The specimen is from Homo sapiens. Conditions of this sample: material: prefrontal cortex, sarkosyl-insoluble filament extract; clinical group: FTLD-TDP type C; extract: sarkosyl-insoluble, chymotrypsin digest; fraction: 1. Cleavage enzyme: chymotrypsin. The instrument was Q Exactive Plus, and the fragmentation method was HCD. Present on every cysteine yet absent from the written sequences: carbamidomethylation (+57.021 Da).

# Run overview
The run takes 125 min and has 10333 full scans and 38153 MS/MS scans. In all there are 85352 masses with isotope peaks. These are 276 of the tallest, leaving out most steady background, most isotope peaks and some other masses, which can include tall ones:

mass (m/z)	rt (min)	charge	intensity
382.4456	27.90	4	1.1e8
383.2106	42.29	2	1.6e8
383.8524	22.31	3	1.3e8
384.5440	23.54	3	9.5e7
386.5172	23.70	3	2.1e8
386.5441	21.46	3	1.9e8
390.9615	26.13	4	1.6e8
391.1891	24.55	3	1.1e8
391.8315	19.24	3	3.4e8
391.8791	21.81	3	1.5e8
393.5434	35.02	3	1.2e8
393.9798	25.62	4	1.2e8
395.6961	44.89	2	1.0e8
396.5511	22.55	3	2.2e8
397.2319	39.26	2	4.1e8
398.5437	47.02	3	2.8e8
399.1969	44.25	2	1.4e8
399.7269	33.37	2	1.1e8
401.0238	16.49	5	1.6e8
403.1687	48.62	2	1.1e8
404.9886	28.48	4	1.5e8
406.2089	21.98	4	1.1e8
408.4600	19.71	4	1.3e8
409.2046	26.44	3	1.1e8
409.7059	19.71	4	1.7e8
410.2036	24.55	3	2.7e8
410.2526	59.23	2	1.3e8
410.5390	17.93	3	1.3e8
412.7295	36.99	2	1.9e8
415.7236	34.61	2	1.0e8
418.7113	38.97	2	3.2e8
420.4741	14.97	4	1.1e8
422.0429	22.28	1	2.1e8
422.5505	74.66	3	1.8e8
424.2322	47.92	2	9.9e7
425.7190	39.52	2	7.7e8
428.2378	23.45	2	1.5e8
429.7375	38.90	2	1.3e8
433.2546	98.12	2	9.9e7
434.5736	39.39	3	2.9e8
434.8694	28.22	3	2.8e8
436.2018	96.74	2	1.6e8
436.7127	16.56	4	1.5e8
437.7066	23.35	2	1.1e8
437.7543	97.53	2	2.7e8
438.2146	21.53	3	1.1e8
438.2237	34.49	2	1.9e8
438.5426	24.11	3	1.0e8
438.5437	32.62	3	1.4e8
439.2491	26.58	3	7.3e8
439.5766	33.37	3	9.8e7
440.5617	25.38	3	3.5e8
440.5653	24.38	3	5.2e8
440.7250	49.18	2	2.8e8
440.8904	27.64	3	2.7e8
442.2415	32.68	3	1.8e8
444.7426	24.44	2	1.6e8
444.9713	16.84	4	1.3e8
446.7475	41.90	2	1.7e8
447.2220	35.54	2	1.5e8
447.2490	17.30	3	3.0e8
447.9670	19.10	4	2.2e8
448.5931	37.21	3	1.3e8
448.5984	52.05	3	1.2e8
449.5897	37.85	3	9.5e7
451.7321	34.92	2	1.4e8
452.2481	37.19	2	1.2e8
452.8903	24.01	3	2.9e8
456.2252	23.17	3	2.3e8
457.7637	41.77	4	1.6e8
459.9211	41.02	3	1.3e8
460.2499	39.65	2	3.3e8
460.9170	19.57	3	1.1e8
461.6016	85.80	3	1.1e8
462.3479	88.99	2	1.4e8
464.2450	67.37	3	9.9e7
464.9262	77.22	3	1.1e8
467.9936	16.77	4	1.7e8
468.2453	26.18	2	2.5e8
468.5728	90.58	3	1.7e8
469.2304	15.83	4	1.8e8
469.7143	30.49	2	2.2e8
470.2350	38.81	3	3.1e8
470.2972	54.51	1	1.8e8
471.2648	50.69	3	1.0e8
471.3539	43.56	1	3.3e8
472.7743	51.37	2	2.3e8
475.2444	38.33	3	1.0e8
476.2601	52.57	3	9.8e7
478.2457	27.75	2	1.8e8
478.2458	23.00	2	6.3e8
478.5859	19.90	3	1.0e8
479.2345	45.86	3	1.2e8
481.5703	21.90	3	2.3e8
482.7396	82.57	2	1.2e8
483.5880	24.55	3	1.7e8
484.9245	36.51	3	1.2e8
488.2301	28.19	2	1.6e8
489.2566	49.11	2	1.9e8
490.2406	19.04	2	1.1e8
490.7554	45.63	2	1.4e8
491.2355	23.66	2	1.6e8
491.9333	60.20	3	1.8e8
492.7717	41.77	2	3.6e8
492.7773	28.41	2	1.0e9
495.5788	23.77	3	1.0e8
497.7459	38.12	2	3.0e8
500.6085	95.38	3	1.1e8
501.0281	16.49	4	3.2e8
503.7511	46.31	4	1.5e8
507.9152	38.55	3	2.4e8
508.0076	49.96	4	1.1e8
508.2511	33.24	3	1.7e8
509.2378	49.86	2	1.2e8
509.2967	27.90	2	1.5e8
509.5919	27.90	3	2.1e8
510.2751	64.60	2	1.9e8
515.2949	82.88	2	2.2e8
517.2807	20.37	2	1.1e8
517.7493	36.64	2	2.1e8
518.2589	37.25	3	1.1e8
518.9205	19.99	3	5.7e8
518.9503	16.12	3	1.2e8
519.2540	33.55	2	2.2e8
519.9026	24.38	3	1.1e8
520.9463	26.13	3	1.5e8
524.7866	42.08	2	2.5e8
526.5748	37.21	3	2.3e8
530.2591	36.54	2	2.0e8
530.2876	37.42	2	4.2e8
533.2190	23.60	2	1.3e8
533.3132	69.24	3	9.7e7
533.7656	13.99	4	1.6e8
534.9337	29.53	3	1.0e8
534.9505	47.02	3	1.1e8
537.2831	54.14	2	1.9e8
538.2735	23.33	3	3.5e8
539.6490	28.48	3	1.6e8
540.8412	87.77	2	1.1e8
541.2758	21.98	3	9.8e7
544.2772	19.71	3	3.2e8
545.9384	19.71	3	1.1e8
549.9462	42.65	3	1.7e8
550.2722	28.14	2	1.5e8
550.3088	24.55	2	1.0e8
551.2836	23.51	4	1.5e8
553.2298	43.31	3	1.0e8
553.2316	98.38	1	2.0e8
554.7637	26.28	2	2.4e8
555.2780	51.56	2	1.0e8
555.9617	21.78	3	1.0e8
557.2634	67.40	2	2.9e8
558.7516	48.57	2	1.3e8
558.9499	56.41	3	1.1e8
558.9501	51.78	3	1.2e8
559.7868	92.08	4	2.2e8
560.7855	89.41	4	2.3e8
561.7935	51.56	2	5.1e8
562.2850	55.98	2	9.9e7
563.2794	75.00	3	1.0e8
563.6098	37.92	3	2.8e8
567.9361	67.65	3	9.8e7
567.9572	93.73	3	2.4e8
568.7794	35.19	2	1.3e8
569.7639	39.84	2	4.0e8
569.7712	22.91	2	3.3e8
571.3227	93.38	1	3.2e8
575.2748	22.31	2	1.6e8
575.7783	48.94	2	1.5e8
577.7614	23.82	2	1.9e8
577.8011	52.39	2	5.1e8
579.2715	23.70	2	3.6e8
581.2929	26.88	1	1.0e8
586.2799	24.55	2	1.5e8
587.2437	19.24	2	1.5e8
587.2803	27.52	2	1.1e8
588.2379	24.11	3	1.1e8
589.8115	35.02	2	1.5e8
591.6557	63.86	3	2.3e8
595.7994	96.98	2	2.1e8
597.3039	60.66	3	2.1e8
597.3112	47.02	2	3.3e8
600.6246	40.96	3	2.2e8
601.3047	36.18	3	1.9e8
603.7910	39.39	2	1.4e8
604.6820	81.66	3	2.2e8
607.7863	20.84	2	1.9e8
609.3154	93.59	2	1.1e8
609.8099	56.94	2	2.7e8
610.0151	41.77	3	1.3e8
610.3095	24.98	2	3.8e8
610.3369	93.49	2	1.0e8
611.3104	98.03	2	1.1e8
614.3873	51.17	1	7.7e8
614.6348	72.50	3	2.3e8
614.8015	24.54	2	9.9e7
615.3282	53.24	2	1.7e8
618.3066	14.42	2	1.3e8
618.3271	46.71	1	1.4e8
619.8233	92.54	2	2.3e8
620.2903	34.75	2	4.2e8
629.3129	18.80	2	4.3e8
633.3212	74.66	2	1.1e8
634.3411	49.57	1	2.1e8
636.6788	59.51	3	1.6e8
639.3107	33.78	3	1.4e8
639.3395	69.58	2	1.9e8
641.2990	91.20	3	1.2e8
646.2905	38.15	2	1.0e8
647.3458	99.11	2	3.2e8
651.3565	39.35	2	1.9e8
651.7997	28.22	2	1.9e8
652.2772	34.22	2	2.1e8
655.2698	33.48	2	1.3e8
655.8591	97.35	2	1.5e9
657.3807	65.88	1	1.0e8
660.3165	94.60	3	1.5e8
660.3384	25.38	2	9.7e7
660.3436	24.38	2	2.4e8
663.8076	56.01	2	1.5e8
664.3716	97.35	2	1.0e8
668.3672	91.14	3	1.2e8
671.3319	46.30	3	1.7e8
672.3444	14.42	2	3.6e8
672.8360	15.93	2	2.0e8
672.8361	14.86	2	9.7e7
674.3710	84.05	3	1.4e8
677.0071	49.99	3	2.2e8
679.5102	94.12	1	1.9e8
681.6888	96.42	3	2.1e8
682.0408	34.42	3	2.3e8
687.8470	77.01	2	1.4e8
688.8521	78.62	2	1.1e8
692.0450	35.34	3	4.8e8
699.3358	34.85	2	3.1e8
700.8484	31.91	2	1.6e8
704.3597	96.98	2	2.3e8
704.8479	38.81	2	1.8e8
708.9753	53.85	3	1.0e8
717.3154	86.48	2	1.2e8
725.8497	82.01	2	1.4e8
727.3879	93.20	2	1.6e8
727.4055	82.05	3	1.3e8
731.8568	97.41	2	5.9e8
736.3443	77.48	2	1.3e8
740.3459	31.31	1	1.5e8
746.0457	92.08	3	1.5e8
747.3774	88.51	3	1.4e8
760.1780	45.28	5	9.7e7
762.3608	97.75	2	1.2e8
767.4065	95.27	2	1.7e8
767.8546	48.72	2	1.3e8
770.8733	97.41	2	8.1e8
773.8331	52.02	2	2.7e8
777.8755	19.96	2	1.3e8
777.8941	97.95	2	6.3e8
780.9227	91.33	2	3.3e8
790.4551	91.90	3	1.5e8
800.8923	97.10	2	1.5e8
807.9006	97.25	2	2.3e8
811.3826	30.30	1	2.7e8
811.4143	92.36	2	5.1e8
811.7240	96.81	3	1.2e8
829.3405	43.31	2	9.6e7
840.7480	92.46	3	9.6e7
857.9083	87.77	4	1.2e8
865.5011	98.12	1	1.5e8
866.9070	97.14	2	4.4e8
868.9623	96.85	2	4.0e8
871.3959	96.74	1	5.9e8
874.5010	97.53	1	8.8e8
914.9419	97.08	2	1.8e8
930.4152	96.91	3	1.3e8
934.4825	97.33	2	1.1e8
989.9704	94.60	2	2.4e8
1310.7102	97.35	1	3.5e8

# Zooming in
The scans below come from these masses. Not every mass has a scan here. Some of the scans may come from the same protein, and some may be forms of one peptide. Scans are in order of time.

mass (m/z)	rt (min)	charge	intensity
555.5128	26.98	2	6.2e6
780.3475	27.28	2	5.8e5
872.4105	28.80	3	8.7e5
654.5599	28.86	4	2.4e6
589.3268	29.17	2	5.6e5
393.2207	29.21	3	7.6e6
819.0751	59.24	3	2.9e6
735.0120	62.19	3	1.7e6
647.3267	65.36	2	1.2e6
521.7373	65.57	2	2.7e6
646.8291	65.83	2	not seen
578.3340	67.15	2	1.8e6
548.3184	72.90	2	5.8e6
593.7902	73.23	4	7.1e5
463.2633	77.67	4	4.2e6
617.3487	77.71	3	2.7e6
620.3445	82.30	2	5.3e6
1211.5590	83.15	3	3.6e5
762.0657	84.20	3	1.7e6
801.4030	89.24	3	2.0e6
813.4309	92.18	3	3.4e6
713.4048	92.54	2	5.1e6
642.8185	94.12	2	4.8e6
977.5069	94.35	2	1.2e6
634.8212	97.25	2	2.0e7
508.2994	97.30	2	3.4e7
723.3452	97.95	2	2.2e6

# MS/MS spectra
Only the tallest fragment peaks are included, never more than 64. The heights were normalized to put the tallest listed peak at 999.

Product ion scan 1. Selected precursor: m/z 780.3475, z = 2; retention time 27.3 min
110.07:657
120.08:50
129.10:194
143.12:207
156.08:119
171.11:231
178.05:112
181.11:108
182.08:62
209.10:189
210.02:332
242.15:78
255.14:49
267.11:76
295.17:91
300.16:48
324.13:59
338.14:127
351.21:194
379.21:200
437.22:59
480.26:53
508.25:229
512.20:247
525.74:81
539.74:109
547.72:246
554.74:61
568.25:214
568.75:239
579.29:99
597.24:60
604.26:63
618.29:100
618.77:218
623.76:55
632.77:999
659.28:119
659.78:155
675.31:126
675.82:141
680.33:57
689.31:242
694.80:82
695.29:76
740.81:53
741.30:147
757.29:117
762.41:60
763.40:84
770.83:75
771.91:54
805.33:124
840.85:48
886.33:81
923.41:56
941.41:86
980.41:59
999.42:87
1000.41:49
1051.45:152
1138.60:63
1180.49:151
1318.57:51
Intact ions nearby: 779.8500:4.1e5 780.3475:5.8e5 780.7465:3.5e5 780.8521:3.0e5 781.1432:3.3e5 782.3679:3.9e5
Assignment: AVAHEATTCHGEIY via the M+1 peak
Conf.: probable, 90%
Assigned peaks: 632.77 = b12^2+; 110.07 = immonium H; 689.31 = b13^2+; 568.75 = b11^2+ isotope; 171.11 = b2; 508.25 = b5; 568.25 = b11^2+; 143.12 = a2; 379.21 = b4; 351.21 = a4; 209.10 = internal AH; 659.78 = y11^2+ isotope; 1051.45 = y9; 1180.49 = y10; 338.14 = internal AHE; 659.28 = y11^2+; 539.74 = b10^2+; 181.11 = internal AH-28; 618.29 = y5; 579.29 = b6; 295.17 = y2; 941.41 = b9; 694.80 = y12^2+; 242.15 = b3; 267.11 = internal HE; 182.08 = y1; 980.41 = y8; 437.22 = internal VAHE; 324.13 = internal HGE; 680.33 = b7; 923.41 = b9-18; 623.76 = b12-18^2+; 480.26 = a5; 300.16 = internal GEI

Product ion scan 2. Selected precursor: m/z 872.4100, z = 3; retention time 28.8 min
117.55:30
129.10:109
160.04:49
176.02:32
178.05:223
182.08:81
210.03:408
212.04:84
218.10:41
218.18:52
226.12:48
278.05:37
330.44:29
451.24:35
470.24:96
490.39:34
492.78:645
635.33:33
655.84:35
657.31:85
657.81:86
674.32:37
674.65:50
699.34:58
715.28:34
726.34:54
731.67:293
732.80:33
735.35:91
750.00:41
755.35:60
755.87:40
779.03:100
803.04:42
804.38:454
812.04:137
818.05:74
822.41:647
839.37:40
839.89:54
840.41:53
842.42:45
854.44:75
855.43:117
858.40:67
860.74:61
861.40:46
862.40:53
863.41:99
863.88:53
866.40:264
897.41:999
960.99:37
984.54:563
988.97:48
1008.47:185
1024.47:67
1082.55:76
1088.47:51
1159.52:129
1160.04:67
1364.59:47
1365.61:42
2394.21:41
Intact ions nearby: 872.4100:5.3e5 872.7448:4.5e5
Assignment: GPAGERAGSRPQSPSGDADARGDAAVY
Conf.: probable, 90%
Assigned peaks: 897.41 = b19^2+; 822.41 = y8; 804.38 = b17^2+; 866.40 = precursor-18^3+; 1008.47 = y10; 1159.52 = b25-17^2+; 470.24 = b10^2+; 182.08 = y1; 1024.47 = y21^2+; 839.89 = b18^2+; 1088.47 = b23-17^2+; 226.12 = b3; 988.97 = y20^2+; 1364.59 = y14

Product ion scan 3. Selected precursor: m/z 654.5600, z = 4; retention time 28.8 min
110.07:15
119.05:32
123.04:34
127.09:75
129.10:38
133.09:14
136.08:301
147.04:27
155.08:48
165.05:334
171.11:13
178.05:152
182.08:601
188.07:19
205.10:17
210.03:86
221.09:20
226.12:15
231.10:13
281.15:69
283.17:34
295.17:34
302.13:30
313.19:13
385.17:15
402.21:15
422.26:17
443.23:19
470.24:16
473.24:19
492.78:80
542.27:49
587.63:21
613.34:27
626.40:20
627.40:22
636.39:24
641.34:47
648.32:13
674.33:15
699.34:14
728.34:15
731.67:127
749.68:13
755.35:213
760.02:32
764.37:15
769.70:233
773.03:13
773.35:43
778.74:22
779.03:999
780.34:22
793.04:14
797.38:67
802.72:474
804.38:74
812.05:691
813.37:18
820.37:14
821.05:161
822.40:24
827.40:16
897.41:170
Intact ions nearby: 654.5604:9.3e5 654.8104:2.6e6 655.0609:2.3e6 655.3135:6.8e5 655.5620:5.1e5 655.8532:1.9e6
The same neutral mass as scan 2, in a different charge state and at about the same time. Recurring here: scan 2's b3, b10^2+, b17^2+, b19^2+, y1 and y8.
Assignment: GPAGERAGSRPQSPSGDADARGDAAVY
Conf.: probable, 90%
Assigned peaks: 779.03 = b25^3+; 812.05 = b26^3+; 182.08 = y1; 136.08 = immonium Y; 755.35 = b24^3+; 897.41 = b19^2+; 821.05 = y25^3+; 731.67 = b23^3+; 127.09 = a2; 804.38 = b17^2+; 281.15 = y2; 797.38 = y24^3+; 155.08 = b2; 822.40 = y8; 470.24 = b10^2+; 674.33 = b21^3+; 226.12 = b3; 171.11 = internal AV

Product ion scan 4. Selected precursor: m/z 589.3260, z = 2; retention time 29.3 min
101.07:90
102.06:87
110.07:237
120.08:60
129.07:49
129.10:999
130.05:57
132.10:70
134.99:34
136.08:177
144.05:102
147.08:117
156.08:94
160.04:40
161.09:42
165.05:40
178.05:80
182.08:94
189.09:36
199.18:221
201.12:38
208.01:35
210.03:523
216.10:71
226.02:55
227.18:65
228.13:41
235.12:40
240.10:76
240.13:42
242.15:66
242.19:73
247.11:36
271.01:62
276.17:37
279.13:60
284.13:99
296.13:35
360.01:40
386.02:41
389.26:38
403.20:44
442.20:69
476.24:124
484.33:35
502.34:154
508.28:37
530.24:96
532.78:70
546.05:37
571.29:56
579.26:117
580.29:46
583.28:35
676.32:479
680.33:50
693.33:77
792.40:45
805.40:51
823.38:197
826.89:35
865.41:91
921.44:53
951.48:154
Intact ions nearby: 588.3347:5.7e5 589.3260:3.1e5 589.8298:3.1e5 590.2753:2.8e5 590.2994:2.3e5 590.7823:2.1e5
Assignment: ILKFPHSAHQ
Conf.: secure, 99%
Assigned peaks: 676.32 = y6; 110.07 = immonium H; 199.18 = a2; 823.38 = y7; 951.48 = y8; 502.34 = b4; 476.24 = y8^2+; 579.26 = y5; 147.08 = y1; 284.13 = y2; 530.24 = internal PHSAH; 101.07 = immonium Q; 532.78 = y9^2+; 442.20 = y4; 227.18 = b2; 120.08 = immonium F; 130.05 = y1-17; 129.07 = y1-18; 389.26 = internal LKF; 484.33 = b4-18; 296.13 = internal HSA

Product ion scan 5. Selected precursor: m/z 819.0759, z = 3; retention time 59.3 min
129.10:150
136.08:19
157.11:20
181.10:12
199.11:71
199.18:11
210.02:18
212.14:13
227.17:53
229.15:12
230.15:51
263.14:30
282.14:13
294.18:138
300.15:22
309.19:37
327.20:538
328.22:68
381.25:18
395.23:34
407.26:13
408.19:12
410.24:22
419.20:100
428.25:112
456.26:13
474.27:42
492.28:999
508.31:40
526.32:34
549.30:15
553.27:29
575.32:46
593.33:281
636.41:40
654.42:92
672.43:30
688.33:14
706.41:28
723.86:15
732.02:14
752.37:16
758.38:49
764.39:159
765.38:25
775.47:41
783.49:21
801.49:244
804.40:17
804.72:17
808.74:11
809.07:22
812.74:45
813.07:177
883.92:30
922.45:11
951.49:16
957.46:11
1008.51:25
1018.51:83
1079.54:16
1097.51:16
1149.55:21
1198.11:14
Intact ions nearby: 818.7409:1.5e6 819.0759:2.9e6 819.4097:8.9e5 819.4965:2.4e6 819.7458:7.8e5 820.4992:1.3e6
Assignment: RFDLSGSRGEAQAAGPSGVSVSRY via the M+1 peak
Conf.: probable, 90%
Assigned peaks: 813.07 = precursor-17^3+; 419.20 = b3; 1018.51 = y21^2+; 812.74 = precursor-18^3+; 553.27 = b10^2+; 1008.51 = y10; 1149.55 = y23^2+; 136.08 = immonium Y; 1079.54 = y11; 752.37 = b15^2+; 951.49 = y9; 723.86 = b14^2+; 688.33 = b13^2+; 408.19 = y3-17; 957.46 = b20-17^2+; 922.45 = b19^2+

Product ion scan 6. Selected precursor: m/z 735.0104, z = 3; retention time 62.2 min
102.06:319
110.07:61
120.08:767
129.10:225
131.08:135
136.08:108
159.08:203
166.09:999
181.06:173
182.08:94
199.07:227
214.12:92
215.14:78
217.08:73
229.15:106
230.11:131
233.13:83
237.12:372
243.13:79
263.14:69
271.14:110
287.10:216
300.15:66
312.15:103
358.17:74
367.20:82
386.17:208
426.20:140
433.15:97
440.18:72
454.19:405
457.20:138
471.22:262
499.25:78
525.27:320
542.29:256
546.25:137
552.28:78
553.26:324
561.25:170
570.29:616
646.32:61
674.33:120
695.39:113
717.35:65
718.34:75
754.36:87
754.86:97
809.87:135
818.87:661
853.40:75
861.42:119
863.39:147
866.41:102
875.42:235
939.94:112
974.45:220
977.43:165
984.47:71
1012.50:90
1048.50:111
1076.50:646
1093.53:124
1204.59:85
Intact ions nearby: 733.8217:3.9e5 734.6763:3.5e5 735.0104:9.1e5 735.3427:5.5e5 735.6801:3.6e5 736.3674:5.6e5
Assignment: unassigned

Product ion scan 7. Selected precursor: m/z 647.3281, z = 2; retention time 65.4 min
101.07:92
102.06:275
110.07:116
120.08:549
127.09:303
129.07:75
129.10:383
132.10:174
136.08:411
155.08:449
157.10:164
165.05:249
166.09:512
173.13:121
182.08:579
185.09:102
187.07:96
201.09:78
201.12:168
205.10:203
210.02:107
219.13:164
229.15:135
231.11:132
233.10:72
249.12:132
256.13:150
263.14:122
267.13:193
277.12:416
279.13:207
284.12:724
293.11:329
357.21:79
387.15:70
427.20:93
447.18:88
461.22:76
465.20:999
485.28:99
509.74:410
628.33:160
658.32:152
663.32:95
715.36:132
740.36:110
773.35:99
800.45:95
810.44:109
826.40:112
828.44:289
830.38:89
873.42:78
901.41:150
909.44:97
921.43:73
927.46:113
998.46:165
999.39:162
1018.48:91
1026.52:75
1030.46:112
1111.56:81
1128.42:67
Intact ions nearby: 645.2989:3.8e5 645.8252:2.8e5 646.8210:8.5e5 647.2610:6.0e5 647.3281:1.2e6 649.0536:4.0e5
Assignment: LKDDGVSIPGEY via the M+1 peak
Conf.: probable, 90%
Assigned peaks: 465.20 = y4; 284.12 = internal PGE; 182.08 = y1; 136.08 = immonium Y; 293.11 = y2-18; 828.44 = b8; 102.06 = immonium E; 628.33 = b6; 715.36 = b7; 810.44 = b8-18; 800.45 = a8; 447.18 = y4-18; 1111.56 = b11; 357.21 = b3; 387.15 = internal DDGV

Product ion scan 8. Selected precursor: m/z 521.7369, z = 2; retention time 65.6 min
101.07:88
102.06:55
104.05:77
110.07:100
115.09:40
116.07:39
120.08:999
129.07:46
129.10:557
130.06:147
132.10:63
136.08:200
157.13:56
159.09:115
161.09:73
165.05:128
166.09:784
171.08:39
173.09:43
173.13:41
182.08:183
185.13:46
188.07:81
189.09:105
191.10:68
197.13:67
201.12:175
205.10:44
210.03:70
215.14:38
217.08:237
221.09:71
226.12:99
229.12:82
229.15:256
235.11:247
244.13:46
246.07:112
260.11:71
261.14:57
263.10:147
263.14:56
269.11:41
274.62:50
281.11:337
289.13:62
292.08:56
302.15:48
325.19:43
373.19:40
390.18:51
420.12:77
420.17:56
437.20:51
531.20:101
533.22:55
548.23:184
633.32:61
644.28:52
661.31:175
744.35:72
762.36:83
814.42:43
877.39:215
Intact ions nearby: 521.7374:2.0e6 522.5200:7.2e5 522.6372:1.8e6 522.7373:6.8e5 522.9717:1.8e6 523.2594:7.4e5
Assignment: KCMQLTDF
Conf.: secure, 99%
Assigned peaks: 120.08 = immonium F; 166.09 = y1; 281.11 = y2; 217.08 = internal TD; 877.39 = b7; 548.23 = b4; 661.31 = b5; 263.10 = y2-18; 189.09 = internal TD-28; 531.20 = b4-17; 101.07 = immonium Q; 762.36 = b6; 104.05 = immonium M; 744.35 = b6-18; 260.11 = internal MQ; 197.13 = internal LT-18; 289.13 = b2; 292.08 = internal CM; 420.17 = b3; 533.22 = internal CMQL; 644.28 = b5-17; 274.62 = b4^2+; 373.19 = internal MQL; 215.14 = internal LT

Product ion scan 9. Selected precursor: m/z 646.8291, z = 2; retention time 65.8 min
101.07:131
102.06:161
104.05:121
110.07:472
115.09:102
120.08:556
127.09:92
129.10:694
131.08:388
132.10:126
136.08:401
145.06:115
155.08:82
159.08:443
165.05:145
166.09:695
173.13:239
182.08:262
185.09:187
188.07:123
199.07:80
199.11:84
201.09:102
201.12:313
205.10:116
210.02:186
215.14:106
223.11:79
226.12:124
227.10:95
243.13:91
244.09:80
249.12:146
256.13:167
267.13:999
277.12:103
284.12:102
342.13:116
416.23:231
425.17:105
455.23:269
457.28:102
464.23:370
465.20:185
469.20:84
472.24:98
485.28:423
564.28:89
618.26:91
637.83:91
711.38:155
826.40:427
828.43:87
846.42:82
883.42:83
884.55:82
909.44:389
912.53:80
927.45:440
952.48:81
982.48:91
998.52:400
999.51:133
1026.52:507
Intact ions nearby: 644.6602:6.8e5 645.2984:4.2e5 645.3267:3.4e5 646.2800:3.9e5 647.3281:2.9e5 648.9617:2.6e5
Assignment: QRSIPEDTVTF
Conf.: secure, 99%
Assigned peaks: 267.13 = y2; 166.09 = y1; 120.08 = immonium F; 1026.52 = b9; 927.45 = b8; 826.40 = b7; 485.28 = b4; 998.52 = a9; 909.44 = b8-18; 464.23 = b8^2+; 201.12 = internal SI; 455.23 = b8-18^2+; 173.13 = internal SI-28; 102.06 = immonium E; 711.38 = b6; 249.12 = y2-18; 101.07 = a1; 342.13 = internal PED; 227.10 = internal PE; 637.83 = precursor-18^2+; 564.28 = b10^2+; 199.11 = internal PE-28

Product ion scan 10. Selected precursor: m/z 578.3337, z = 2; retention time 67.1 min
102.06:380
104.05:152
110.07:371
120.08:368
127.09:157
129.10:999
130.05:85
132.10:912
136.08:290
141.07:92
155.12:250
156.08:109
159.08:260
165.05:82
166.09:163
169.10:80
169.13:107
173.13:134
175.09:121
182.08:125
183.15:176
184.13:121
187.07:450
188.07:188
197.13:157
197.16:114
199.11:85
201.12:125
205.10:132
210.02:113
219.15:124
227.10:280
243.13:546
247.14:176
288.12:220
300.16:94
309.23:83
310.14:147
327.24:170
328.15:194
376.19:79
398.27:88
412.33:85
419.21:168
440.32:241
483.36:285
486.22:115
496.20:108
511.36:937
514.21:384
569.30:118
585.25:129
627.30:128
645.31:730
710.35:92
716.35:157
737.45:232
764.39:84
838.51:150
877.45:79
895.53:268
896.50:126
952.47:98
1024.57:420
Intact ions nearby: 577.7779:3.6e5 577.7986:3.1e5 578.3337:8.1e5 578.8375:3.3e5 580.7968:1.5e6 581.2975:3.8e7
Assignment: KVVLAPETGEL
Conf.: secure, 99%
Assigned peaks: 511.36 = b5; 132.10 = y1; 645.31 = y6; 243.13 = y2-18; 1024.57 = b10; 514.21 = internal PETGE; 102.06 = immonium E; 483.36 = a5; 895.53 = b9; 440.32 = b4; 737.45 = b7; 288.12 = internal ETG; 328.15 = internal PET; 327.24 = b3; 419.21 = y4; 716.35 = y7; 838.51 = b8; 310.14 = internal PET-18; 627.30 = y6-18; 300.16 = y3-18; 412.33 = a4; 309.23 = b3-18

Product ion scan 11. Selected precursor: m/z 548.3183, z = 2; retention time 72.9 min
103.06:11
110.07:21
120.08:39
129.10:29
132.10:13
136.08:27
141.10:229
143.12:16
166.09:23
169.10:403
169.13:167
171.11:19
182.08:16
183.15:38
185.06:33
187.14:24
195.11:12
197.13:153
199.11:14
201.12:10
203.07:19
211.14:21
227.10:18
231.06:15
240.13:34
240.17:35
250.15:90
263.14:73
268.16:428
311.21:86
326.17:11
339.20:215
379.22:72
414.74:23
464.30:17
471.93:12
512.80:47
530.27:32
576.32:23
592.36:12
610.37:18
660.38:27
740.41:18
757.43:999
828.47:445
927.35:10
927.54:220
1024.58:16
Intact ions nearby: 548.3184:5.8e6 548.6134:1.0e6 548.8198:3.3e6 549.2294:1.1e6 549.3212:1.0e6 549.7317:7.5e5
Assignment: APVAPLPRGAF
Conf.: secure, 99%
Assigned peaks: 757.43 = y7; 828.47 = y8; 268.16 = b3; 169.10 = b2; 141.10 = a2; 927.54 = y9; 339.20 = b4; 169.13 = internal PV-28; 197.13 = internal PV; 250.15 = b3-18; 311.21 = a4; 379.22 = y7^2+; 512.80 = y10^2+; 120.08 = immonium F; 183.15 = internal PL-28; 240.17 = a3; 530.27 = y5-17; 660.38 = y6; 166.09 = y1; 414.74 = y8^2+; 211.14 = internal PL; 171.11 = internal VA; 740.41 = y7-17; 464.30 = internal PLPR; 143.12 = internal VA-28; 592.36 = internal PLPRGA

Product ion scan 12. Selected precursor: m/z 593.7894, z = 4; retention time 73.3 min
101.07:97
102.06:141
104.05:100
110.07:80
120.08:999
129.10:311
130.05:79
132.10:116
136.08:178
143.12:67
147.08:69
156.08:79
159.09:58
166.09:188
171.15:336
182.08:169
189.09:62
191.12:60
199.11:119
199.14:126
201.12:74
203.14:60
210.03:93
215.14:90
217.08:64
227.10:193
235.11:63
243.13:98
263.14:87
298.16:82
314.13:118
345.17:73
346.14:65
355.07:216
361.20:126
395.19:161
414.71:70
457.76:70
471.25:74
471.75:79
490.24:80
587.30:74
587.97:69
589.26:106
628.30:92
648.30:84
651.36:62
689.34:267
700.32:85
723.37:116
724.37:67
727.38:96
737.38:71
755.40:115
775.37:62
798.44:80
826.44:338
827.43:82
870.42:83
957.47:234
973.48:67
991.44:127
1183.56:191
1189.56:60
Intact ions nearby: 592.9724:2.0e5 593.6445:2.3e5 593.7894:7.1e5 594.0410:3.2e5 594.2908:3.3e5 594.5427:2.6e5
Assignment: VVSRDPTAFSEPESFQPHRW
Conf.: probable, 90%
Assigned peaks: 120.08 = immonium F; 826.44 = b8; 171.15 = a2; 957.47 = y7; 227.10 = internal EP; 1183.56 = y9; 395.19 = y9^3+; 102.06 = immonium E; 361.20 = y2; 199.14 = b2; 199.11 = y4^3+; 314.13 = internal DPT; 723.37 = y5; 755.40 = b7; 589.26 = internal PESFQ; 101.07 = immonium Q; 700.32 = y11^2+; 648.30 = y10-17^2+; 298.16 = y4^2+; 110.07 = immonium H; 737.38 = b7-18; 217.08 = internal SE; 235.11 = internal FS; 189.09 = internal SE-28; 159.09 = immonium W

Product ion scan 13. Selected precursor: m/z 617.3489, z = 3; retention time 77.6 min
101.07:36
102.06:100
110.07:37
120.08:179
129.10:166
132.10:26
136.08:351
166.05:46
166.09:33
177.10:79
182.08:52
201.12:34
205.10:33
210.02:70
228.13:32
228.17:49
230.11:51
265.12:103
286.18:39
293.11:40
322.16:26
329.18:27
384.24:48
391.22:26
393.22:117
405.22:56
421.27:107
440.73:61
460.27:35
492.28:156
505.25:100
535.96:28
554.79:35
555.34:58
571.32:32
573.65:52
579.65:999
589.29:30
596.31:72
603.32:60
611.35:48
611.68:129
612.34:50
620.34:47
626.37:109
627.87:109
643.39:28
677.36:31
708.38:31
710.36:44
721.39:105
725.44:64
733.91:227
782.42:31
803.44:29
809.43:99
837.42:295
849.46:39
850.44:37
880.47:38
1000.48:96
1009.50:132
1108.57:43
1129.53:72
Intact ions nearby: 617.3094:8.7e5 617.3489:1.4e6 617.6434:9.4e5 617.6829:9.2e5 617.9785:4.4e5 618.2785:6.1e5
Assignment: AGVRPDNVAEVVAGARRL
Conf.: secure, 99%
Assigned peaks: 733.91 = y14^2+; 1009.50 = b10; 611.68 = precursor-17^3+; 627.87 = y12^2+; 626.37 = y6-17; 421.27 = y8^2+; 102.06 = immonium E; 505.25 = b10^2+; 809.43 = b8; 596.31 = b6; 725.44 = y7-17; 440.73 = b9^2+; 405.22 = b8^2+; 384.24 = b4; 611.35 = precursor-18^3+; 710.36 = b7; 1108.57 = b11; 880.47 = b9; 101.07 = a2; 554.79 = b11^2+; 228.13 = b3; 803.44 = y15-17^2+; 643.39 = y6; 132.10 = y1

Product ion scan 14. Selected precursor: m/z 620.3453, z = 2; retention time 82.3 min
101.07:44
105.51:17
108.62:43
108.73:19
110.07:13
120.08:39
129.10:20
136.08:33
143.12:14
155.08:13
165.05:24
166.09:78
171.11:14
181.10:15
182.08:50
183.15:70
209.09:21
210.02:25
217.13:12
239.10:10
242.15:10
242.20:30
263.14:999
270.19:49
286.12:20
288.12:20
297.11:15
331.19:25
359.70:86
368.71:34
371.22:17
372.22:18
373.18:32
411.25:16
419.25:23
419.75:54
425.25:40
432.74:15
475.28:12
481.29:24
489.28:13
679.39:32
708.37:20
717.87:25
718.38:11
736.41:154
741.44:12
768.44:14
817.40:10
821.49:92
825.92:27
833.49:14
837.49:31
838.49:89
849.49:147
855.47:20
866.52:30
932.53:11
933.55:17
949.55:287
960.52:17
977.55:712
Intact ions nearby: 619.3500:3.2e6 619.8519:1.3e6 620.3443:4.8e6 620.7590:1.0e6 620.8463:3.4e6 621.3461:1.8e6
Assignment: RLPGGPTGLQPF
Conf.: secure, 99%
Assigned peaks: 263.14 = y2; 977.55 = b10; 949.55 = a10; 736.41 = b8; 849.49 = b9; 821.49 = a9; 359.70 = b8-18^2+; 166.09 = y1; 270.19 = b2; 101.07 = immonium Q; 425.25 = b9^2+; 120.08 = immonium F; 368.71 = b8^2+; 679.39 = b7; 242.20 = a2; 331.19 = b7-18^2+; 481.29 = b5; 960.52 = b10-17; 143.12 = internal GL-28; 171.11 = internal GL; 489.28 = b10^2+; 155.08 = internal PG; 242.15 = internal LQ

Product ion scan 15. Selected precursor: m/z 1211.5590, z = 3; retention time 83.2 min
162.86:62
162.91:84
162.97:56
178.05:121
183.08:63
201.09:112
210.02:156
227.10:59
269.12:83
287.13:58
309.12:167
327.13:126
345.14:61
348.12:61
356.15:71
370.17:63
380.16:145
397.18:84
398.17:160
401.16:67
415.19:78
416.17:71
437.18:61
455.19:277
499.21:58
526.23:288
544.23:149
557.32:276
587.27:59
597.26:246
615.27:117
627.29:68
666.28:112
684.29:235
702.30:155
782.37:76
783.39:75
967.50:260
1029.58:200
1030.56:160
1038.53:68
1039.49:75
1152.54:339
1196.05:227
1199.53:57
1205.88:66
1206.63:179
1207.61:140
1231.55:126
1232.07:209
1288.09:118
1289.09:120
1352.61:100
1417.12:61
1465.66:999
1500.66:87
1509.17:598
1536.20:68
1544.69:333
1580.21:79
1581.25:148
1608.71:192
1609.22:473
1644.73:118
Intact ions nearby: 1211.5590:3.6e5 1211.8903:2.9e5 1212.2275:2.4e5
Assignment: EAGSAGAASPEELASPEERACPEEPAAPSPEPRVW via the M+1 peak
Conf.: probable, 90%
Assigned peaks: 1152.54 = y20^2+; 526.23 = b7-18; 455.19 = b6-18; 557.32 = y4; 967.50 = y8; 597.26 = b8-18; 684.29 = b9-18; 1196.05 = y21^2+; 1206.63 = y11; 398.17 = b5-18; 702.30 = b9; 544.23 = b7; 327.13 = b4-18; 615.27 = b8; 201.09 = b2; 397.18 = internal EER-18; 415.19 = internal EER; 1039.49 = y18^2+; 416.17 = b5; 356.15 = internal PEE; 627.29 = internal PEELAS; 1038.53 = y9; 1536.20 = y28-17^2+; 183.08 = b2-18; 345.14 = b4; 227.10 = internal PE; 587.27 = a8; 287.13 = internal AGSA

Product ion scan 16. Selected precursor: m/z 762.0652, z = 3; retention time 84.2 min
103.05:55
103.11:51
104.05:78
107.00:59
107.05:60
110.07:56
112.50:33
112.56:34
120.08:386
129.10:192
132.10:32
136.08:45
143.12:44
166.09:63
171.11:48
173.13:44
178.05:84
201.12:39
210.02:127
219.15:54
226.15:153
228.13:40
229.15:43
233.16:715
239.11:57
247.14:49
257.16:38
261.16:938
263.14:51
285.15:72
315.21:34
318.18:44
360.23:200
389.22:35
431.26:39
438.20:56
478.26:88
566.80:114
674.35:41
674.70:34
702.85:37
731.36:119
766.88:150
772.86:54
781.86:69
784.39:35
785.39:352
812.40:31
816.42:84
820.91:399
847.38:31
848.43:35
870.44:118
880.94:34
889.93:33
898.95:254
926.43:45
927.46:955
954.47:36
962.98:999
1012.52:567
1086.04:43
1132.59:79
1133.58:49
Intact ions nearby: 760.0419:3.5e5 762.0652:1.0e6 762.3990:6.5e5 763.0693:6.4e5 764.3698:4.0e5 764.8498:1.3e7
Assignment: LFVAGGVAPAGPDGRARPSDQVF
Conf.: secure, 99%
Assigned peaks: 962.98 = y20^2+; 927.46 = y19^2+; 261.16 = b2; 233.16 = a2; 1012.52 = y21^2+; 820.91 = y16^2+; 120.08 = immonium F; 785.39 = y15^2+; 898.95 = y18^2+; 360.23 = b3; 870.44 = y17^2+; 566.80 = y10^2+; 1132.59 = y10; 285.15 = internal VAGG; 166.09 = y1; 438.20 = internal PAGPD; 247.14 = y2-18; 171.11 = internal VA; 143.12 = internal VA-28; 318.18 = internal FVA; 1086.04 = y22^2+; 228.13 = internal QV; 431.26 = b4; 954.47 = y20-17^2+

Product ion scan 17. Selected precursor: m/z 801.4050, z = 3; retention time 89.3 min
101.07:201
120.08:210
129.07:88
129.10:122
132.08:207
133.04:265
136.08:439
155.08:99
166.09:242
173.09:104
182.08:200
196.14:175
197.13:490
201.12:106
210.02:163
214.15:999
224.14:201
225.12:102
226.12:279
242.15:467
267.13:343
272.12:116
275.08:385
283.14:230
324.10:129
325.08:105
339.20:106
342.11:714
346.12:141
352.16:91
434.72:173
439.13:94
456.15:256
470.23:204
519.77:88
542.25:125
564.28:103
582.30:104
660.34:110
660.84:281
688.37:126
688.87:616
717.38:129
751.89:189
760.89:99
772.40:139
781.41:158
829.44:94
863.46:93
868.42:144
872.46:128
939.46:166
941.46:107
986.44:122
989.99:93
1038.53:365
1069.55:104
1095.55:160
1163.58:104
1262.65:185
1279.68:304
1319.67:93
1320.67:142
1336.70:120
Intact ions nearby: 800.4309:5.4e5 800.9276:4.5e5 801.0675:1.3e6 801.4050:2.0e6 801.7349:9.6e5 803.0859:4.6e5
Assignment: QLPGAAQRATDAVGPQLSLANCY via the M+1 peak
Conf.: probable, 90%
Assigned peaks: 214.15 = a2; 342.11 = y2; 242.15 = b2; 136.08 = immonium Y; 275.08 = internal NC; 1279.68 = b13; 660.84 = b14-17^2+ isotope; 226.12 = internal PQ; 133.04 = immonium C(cam); 456.15 = y3; 283.14 = internal GPQ; 224.14 = b2-18; 101.07 = a1; 182.08 = y1; 1262.65 = b13-17; 781.41 = b16^2+; 868.42 = y16^2+; 1320.67 = b14-17 isotope; 346.12 = internal ANC; 772.40 = b16-18^2+; 324.10 = y2-18; 717.38 = b15^2+; 872.46 = b18-18^2+; 1336.70 = b14; 660.34 = b14-17^2+; 339.20 = b3; 201.12 = internal LS; 173.09 = internal AT; 1163.58 = b12-17; 225.12 = b2-17; 155.08 = internal PG; 439.13 = y3-17; 829.44 = b17-17^2+; 1319.67 = b14-17; 129.07 = internal GA

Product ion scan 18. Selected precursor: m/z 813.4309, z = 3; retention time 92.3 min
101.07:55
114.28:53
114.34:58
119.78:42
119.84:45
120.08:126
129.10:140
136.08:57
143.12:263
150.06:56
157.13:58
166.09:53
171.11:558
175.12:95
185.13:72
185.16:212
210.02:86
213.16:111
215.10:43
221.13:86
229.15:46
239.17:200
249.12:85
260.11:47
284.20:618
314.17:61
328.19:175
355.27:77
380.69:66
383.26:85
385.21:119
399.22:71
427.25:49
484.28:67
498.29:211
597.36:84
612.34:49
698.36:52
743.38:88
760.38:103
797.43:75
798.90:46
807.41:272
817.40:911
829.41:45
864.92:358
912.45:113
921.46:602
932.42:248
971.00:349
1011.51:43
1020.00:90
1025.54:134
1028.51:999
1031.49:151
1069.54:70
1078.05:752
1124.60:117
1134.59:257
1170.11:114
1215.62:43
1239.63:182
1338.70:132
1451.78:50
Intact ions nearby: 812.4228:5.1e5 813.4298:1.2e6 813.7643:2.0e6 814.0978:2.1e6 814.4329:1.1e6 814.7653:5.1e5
Assignment: VAIVDVIDQNRALVDGPCTQVR
Conf.: secure, 99%
Assigned peaks: 1028.51 = y18^2+; 817.40 = y7; 1078.05 = y19^2+; 284.20 = b3; 921.46 = y16^2+; 171.11 = b2; 864.92 = y15^2+; 971.00 = y17^2+; 807.41 = y14^2+; 143.12 = a2; 1134.59 = y20^2+; 932.42 = y8; 185.16 = internal IV-28; 498.29 = b5; 328.19 = internal IVD; 1031.49 = y9; 385.21 = internal LVDG; 1170.11 = y21^2+; 912.45 = y16-18^2+; 213.16 = internal IV; 760.38 = y6; 175.12 = y1; 1020.00 = y18-17^2+; 743.38 = y13^2+; 383.26 = b4; 597.36 = b6; 355.27 = a4; 185.13 = internal AI; 1069.54 = y19-17^2+; 380.69 = y6^2+; 314.17 = internal VDV; 157.13 = internal AI-28; 101.07 = immonium Q; 427.25 = internal IVDV; 612.34 = b11^2+; 798.90 = y14-17^2+; 215.10 = internal VD

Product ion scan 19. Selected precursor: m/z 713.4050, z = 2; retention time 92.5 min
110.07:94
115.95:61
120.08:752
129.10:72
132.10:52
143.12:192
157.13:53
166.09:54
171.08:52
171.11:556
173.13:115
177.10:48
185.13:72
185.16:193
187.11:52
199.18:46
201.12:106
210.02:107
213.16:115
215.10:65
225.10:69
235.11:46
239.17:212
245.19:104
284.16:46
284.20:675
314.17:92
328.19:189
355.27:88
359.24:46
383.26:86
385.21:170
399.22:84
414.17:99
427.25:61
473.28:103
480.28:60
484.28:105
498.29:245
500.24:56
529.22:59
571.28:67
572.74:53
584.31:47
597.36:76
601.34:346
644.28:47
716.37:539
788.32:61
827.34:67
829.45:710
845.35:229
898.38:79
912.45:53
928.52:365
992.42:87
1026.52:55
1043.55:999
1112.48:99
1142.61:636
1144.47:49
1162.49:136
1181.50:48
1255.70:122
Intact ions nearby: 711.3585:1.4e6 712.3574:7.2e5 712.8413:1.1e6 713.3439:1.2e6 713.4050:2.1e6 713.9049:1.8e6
Against scan 18, the neutral mass is about 1012.48 Da lighter. The peaks in common include scan 18's b2, b3, b4, b5 and b6.
Assignment: VAIVDVIDQNRAL
Conf.: secure, 99%
Assigned peaks: 1043.55 = y9; 829.45 = y7; 284.20 = b3; 1142.61 = y10; 171.11 = b2; 716.37 = y6; 928.52 = y8; 601.34 = y5; 498.29 = b5; 185.16 = internal IV-28; 143.12 = a2; 328.19 = internal IVD; 1255.70 = y11; 213.16 = internal IV; 473.28 = y4; 314.17 = internal VDV; 355.27 = a4; 383.26 = b4; 399.22 = internal AIVD; 597.36 = b6; 185.13 = y2-18; 215.10 = internal VD; 427.25 = internal IVDV; 480.28 = b5-18; 1026.52 = y9-17; 187.11 = internal VD-28; 132.10 = y1; 584.31 = y5-17; 359.24 = y3

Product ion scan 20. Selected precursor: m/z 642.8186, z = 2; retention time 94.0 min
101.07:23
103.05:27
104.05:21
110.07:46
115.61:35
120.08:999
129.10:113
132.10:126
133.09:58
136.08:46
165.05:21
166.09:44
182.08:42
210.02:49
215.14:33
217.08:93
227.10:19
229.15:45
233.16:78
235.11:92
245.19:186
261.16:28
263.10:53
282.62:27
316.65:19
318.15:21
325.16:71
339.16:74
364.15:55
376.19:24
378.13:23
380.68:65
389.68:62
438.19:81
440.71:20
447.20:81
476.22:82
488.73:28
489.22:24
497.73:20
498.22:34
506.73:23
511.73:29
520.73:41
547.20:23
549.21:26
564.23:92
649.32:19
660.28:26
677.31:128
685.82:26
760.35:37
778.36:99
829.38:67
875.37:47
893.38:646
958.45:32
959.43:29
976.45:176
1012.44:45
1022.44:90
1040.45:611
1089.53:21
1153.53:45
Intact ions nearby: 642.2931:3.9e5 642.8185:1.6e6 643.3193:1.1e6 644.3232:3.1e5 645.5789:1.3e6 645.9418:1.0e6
Assignment: KCM(ox)QLTDFIL
Conf.: secure, 99%
Assigned peaks: 120.08 = immonium F; 893.38 = b7; 1040.45 = b8; 245.19 = y2; 976.45 = b8-64; 677.31 = b5; 132.10 = y1; 778.36 = b6; 217.08 = internal TD; 564.23 = b4; 235.11 = internal DF-28; 1022.44 = b8-18; 438.19 = b7-18^2+; 447.20 = b7^2+; 233.16 = internal FI-28; 339.16 = b5^2+; 829.38 = b7-64; 380.68 = b6-18^2+; 389.68 = b6^2+; 364.15 = internal TDF; 263.10 = internal DF; 875.37 = b7-18; 1153.53 = b9; 520.73 = b8^2+; 760.35 = b6-18; 215.14 = internal LT; 511.73 = b8-18^2+; 261.16 = internal FI; 549.21 = internal CM(ox)QL; 660.28 = b5-17; 376.19 = internal DFI; 547.20 = b4-17; 101.07 = immonium Q; 1089.53 = b9-64; 104.05 = immonium M; 649.32 = a5

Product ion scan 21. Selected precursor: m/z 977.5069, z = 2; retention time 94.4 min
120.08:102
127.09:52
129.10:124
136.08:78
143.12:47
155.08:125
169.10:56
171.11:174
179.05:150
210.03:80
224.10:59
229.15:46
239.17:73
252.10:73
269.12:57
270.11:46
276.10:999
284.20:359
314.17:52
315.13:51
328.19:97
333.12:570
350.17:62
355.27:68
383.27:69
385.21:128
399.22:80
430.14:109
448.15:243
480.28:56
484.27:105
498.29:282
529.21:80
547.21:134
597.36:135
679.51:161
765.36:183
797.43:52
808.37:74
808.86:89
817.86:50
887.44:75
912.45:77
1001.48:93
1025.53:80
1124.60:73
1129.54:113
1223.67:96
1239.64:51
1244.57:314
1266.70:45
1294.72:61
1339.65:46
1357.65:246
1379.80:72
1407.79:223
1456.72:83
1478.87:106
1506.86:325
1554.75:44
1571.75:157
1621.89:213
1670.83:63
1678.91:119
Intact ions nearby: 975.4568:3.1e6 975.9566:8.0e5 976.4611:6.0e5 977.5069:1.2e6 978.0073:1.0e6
Relative to scan 18, the neutral mass is about 484.27 Da lighter. The peaks in common include that scan's b2, b3, b4, b5 and b6. Moved by the same mass: scan 18's y6 to 276.10 (y2 here), y7 to 333.12 (y3 here), y8 to 448.15 (y4 here), y9 to 547.21 (y5 here).
Assignment: VAIVDVIDQNRALVDGPC
Conf.: secure, 99%
Assigned peaks: 276.10 = y2; 333.12 = y3; 284.20 = b3; 1506.86 = b14; 1244.57 = y11; 498.29 = b5; 1357.65 = y12; 448.15 = y4; 1407.79 = b13; 1621.89 = b15; 171.11 = b2; 1571.75 = y14; 179.05 = y1; 597.36 = b6; 547.21 = y5; 385.21 = internal LVDG; 155.08 = internal GP; 1678.91 = b16; 1129.54 = y10; 430.14 = y4-18; 1478.87 = a14; 328.19 = internal IVD; 1223.67 = b11; 1001.48 = y9; 1456.72 = y13; 399.22 = internal AIVD; 529.21 = y5-18; 887.44 = y8; 1379.80 = a13; 383.27 = b4; 355.27 = a4; 1670.83 = y15; 480.28 = b5-18; 314.17 = internal VDV; 127.09 = internal GP-28; 143.12 = a2; 270.11 = internal DGP; 1339.65 = y12-18

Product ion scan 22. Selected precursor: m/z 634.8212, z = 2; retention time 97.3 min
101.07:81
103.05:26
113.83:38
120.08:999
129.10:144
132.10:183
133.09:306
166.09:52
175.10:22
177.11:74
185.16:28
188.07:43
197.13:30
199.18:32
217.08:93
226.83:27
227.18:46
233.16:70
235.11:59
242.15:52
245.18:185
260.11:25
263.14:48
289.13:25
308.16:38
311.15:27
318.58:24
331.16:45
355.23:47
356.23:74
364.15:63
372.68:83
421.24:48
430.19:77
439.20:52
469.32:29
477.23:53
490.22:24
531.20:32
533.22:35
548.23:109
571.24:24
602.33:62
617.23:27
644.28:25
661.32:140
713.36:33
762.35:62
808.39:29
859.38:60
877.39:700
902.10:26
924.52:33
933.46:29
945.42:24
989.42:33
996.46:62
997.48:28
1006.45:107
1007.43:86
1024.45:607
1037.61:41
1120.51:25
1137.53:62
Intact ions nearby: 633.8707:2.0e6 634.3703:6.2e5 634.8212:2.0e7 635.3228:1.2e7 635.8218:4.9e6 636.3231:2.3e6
Relative to scan 20, this peptide measures about 15.99 Da lighter. Recurring here: scan 20's y1 and y2. Moved by the same mass, divided by the ion's charge: that scan's b4 to 548.23, b5 to 661.32, b5^2+ to 331.16, b6 to 762.35, b7 to 877.39.
Assignment: KCMQLTDFIL
Conf.: secure, 99%
Assigned peaks: 120.08 = immonium F; 877.39 = b7; 1024.45 = b8; 245.18 = y2; 132.10 = y1; 661.32 = b5; 548.23 = b4; 1006.45 = b8-18; 217.08 = internal TD; 1007.43 = b8-17; 372.68 = b6-18^2+; 101.07 = immonium Q; 430.19 = b7-18^2+; 364.15 = internal TDF; 1137.53 = b9; 996.46 = a8; 762.35 = b6; 859.38 = b7-18; 477.23 = internal LTDF; 242.15 = internal QL; 439.20 = b7^2+; 227.18 = y2-18; 331.16 = b5^2+; 533.22 = internal CMQL; 531.20 = b4-17; 289.13 = b2; 1120.51 = b9-17; 260.11 = internal MQ

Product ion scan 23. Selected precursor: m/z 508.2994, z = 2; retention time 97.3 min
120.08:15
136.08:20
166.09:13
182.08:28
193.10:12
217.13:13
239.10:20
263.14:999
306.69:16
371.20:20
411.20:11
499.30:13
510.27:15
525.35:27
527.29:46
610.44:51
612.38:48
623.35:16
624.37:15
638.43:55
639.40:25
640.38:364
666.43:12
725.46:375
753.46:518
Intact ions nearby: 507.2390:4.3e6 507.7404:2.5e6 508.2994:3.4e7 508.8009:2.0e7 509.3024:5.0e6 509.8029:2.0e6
Assignment: DVRGVLIPF
Conf.: probable, 95%
Assigned peaks: 263.14 = y2; 753.46 = b7; 725.46 = a7; 640.38 = b6; 612.38 = a6; 527.29 = b5; 371.20 = b3; 623.35 = b6-17; 120.08 = immonium F; 510.27 = b5-17; 499.30 = precursor-18^2+; 166.09 = y1; 411.20 = b4-17

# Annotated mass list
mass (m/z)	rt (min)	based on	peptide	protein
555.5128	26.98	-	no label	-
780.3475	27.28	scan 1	AVAHEATTCHGEIY via the M+1 peak	KBTBD11
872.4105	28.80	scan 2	GPAGERAGSRPQSPSGDADARGDAAVY	KBTBD11
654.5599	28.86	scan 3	GPAGERAGSRPQSPSGDADARGDAAVY	KBTBD11
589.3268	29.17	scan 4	ILKFPHSAHQ	RPL14
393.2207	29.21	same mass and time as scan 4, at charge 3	ILKFPHSAHQ	RPL14
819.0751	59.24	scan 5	RFDLSGSRGEAQAAGPSGVSVSRY via the M+1 peak	KBTBD11
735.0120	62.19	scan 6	no label	-
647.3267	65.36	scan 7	LKDDGVSIPGEY via the M+1 peak	-
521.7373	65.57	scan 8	KCMQLTDF	RPL14
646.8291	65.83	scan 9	QRSIPEDTVTF	CYP27A1
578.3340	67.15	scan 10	KVVLAPETGEL	CYP27A1
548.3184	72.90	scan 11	APVAPLPRGAF	KBTBD11
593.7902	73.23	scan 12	VVSRDPTAFSEPESFQPHRW	CYP27A1
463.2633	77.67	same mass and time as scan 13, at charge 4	AGVRPDNVAEVVAGARRL	KBTBD11
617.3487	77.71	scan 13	AGVRPDNVAEVVAGARRL	KBTBD11
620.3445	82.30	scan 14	RLPGGPTGLQPF	KBTBD11
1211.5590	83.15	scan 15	EAGSAGAASPEELASPEERACPEEPAAPSPEPRVW via the M+1 peak	KBTBD11
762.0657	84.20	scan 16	LFVAGGVAPAGPDGRARPSDQVF	KBTBD11
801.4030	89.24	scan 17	QLPGAAQRATDAVGPQLSLANCY via the M+1 peak	KBTBD11
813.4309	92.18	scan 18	VAIVDVIDQNRALVDGPCTQVR	RPL14
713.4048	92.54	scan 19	VAIVDVIDQNRAL	RPL14
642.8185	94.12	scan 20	KCM(ox)QLTDFIL	RPL14
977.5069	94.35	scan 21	VAIVDVIDQNRALVDGPC	RPL14
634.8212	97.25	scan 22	KCMQLTDFIL	RPL14
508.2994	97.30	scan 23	DVRGVLIPF	KBTBD11
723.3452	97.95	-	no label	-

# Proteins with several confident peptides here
- Scans 1, 2, 3, 5, 11, 13, 14, 15, 16, 17 and 23: 10 peptides of Kelch repeat and BTB domain-containing protein 11 (KBTBD11, O94819). These scans cover residues 79-113, 197-237, 302-328, 361-383, 436-460, 504-527, 542-553 and 599-607 of its 623 residues.
- Scans 4, 8, 18, 19, 20, 21 and 22: 6 peptides of Large ribosomal subunit protein eL14 (RPL14, P50914). These scans cover residues 25-46 and 53-70 of its 215 residues.
- Scans 9, 10 and 12: 3 peptides of Sterol 26-hydroxylase, mitochondrial (CYP27A1, Q02318). These scans cover residues 230-240, 430-449 and 498-508 of its 531 residues.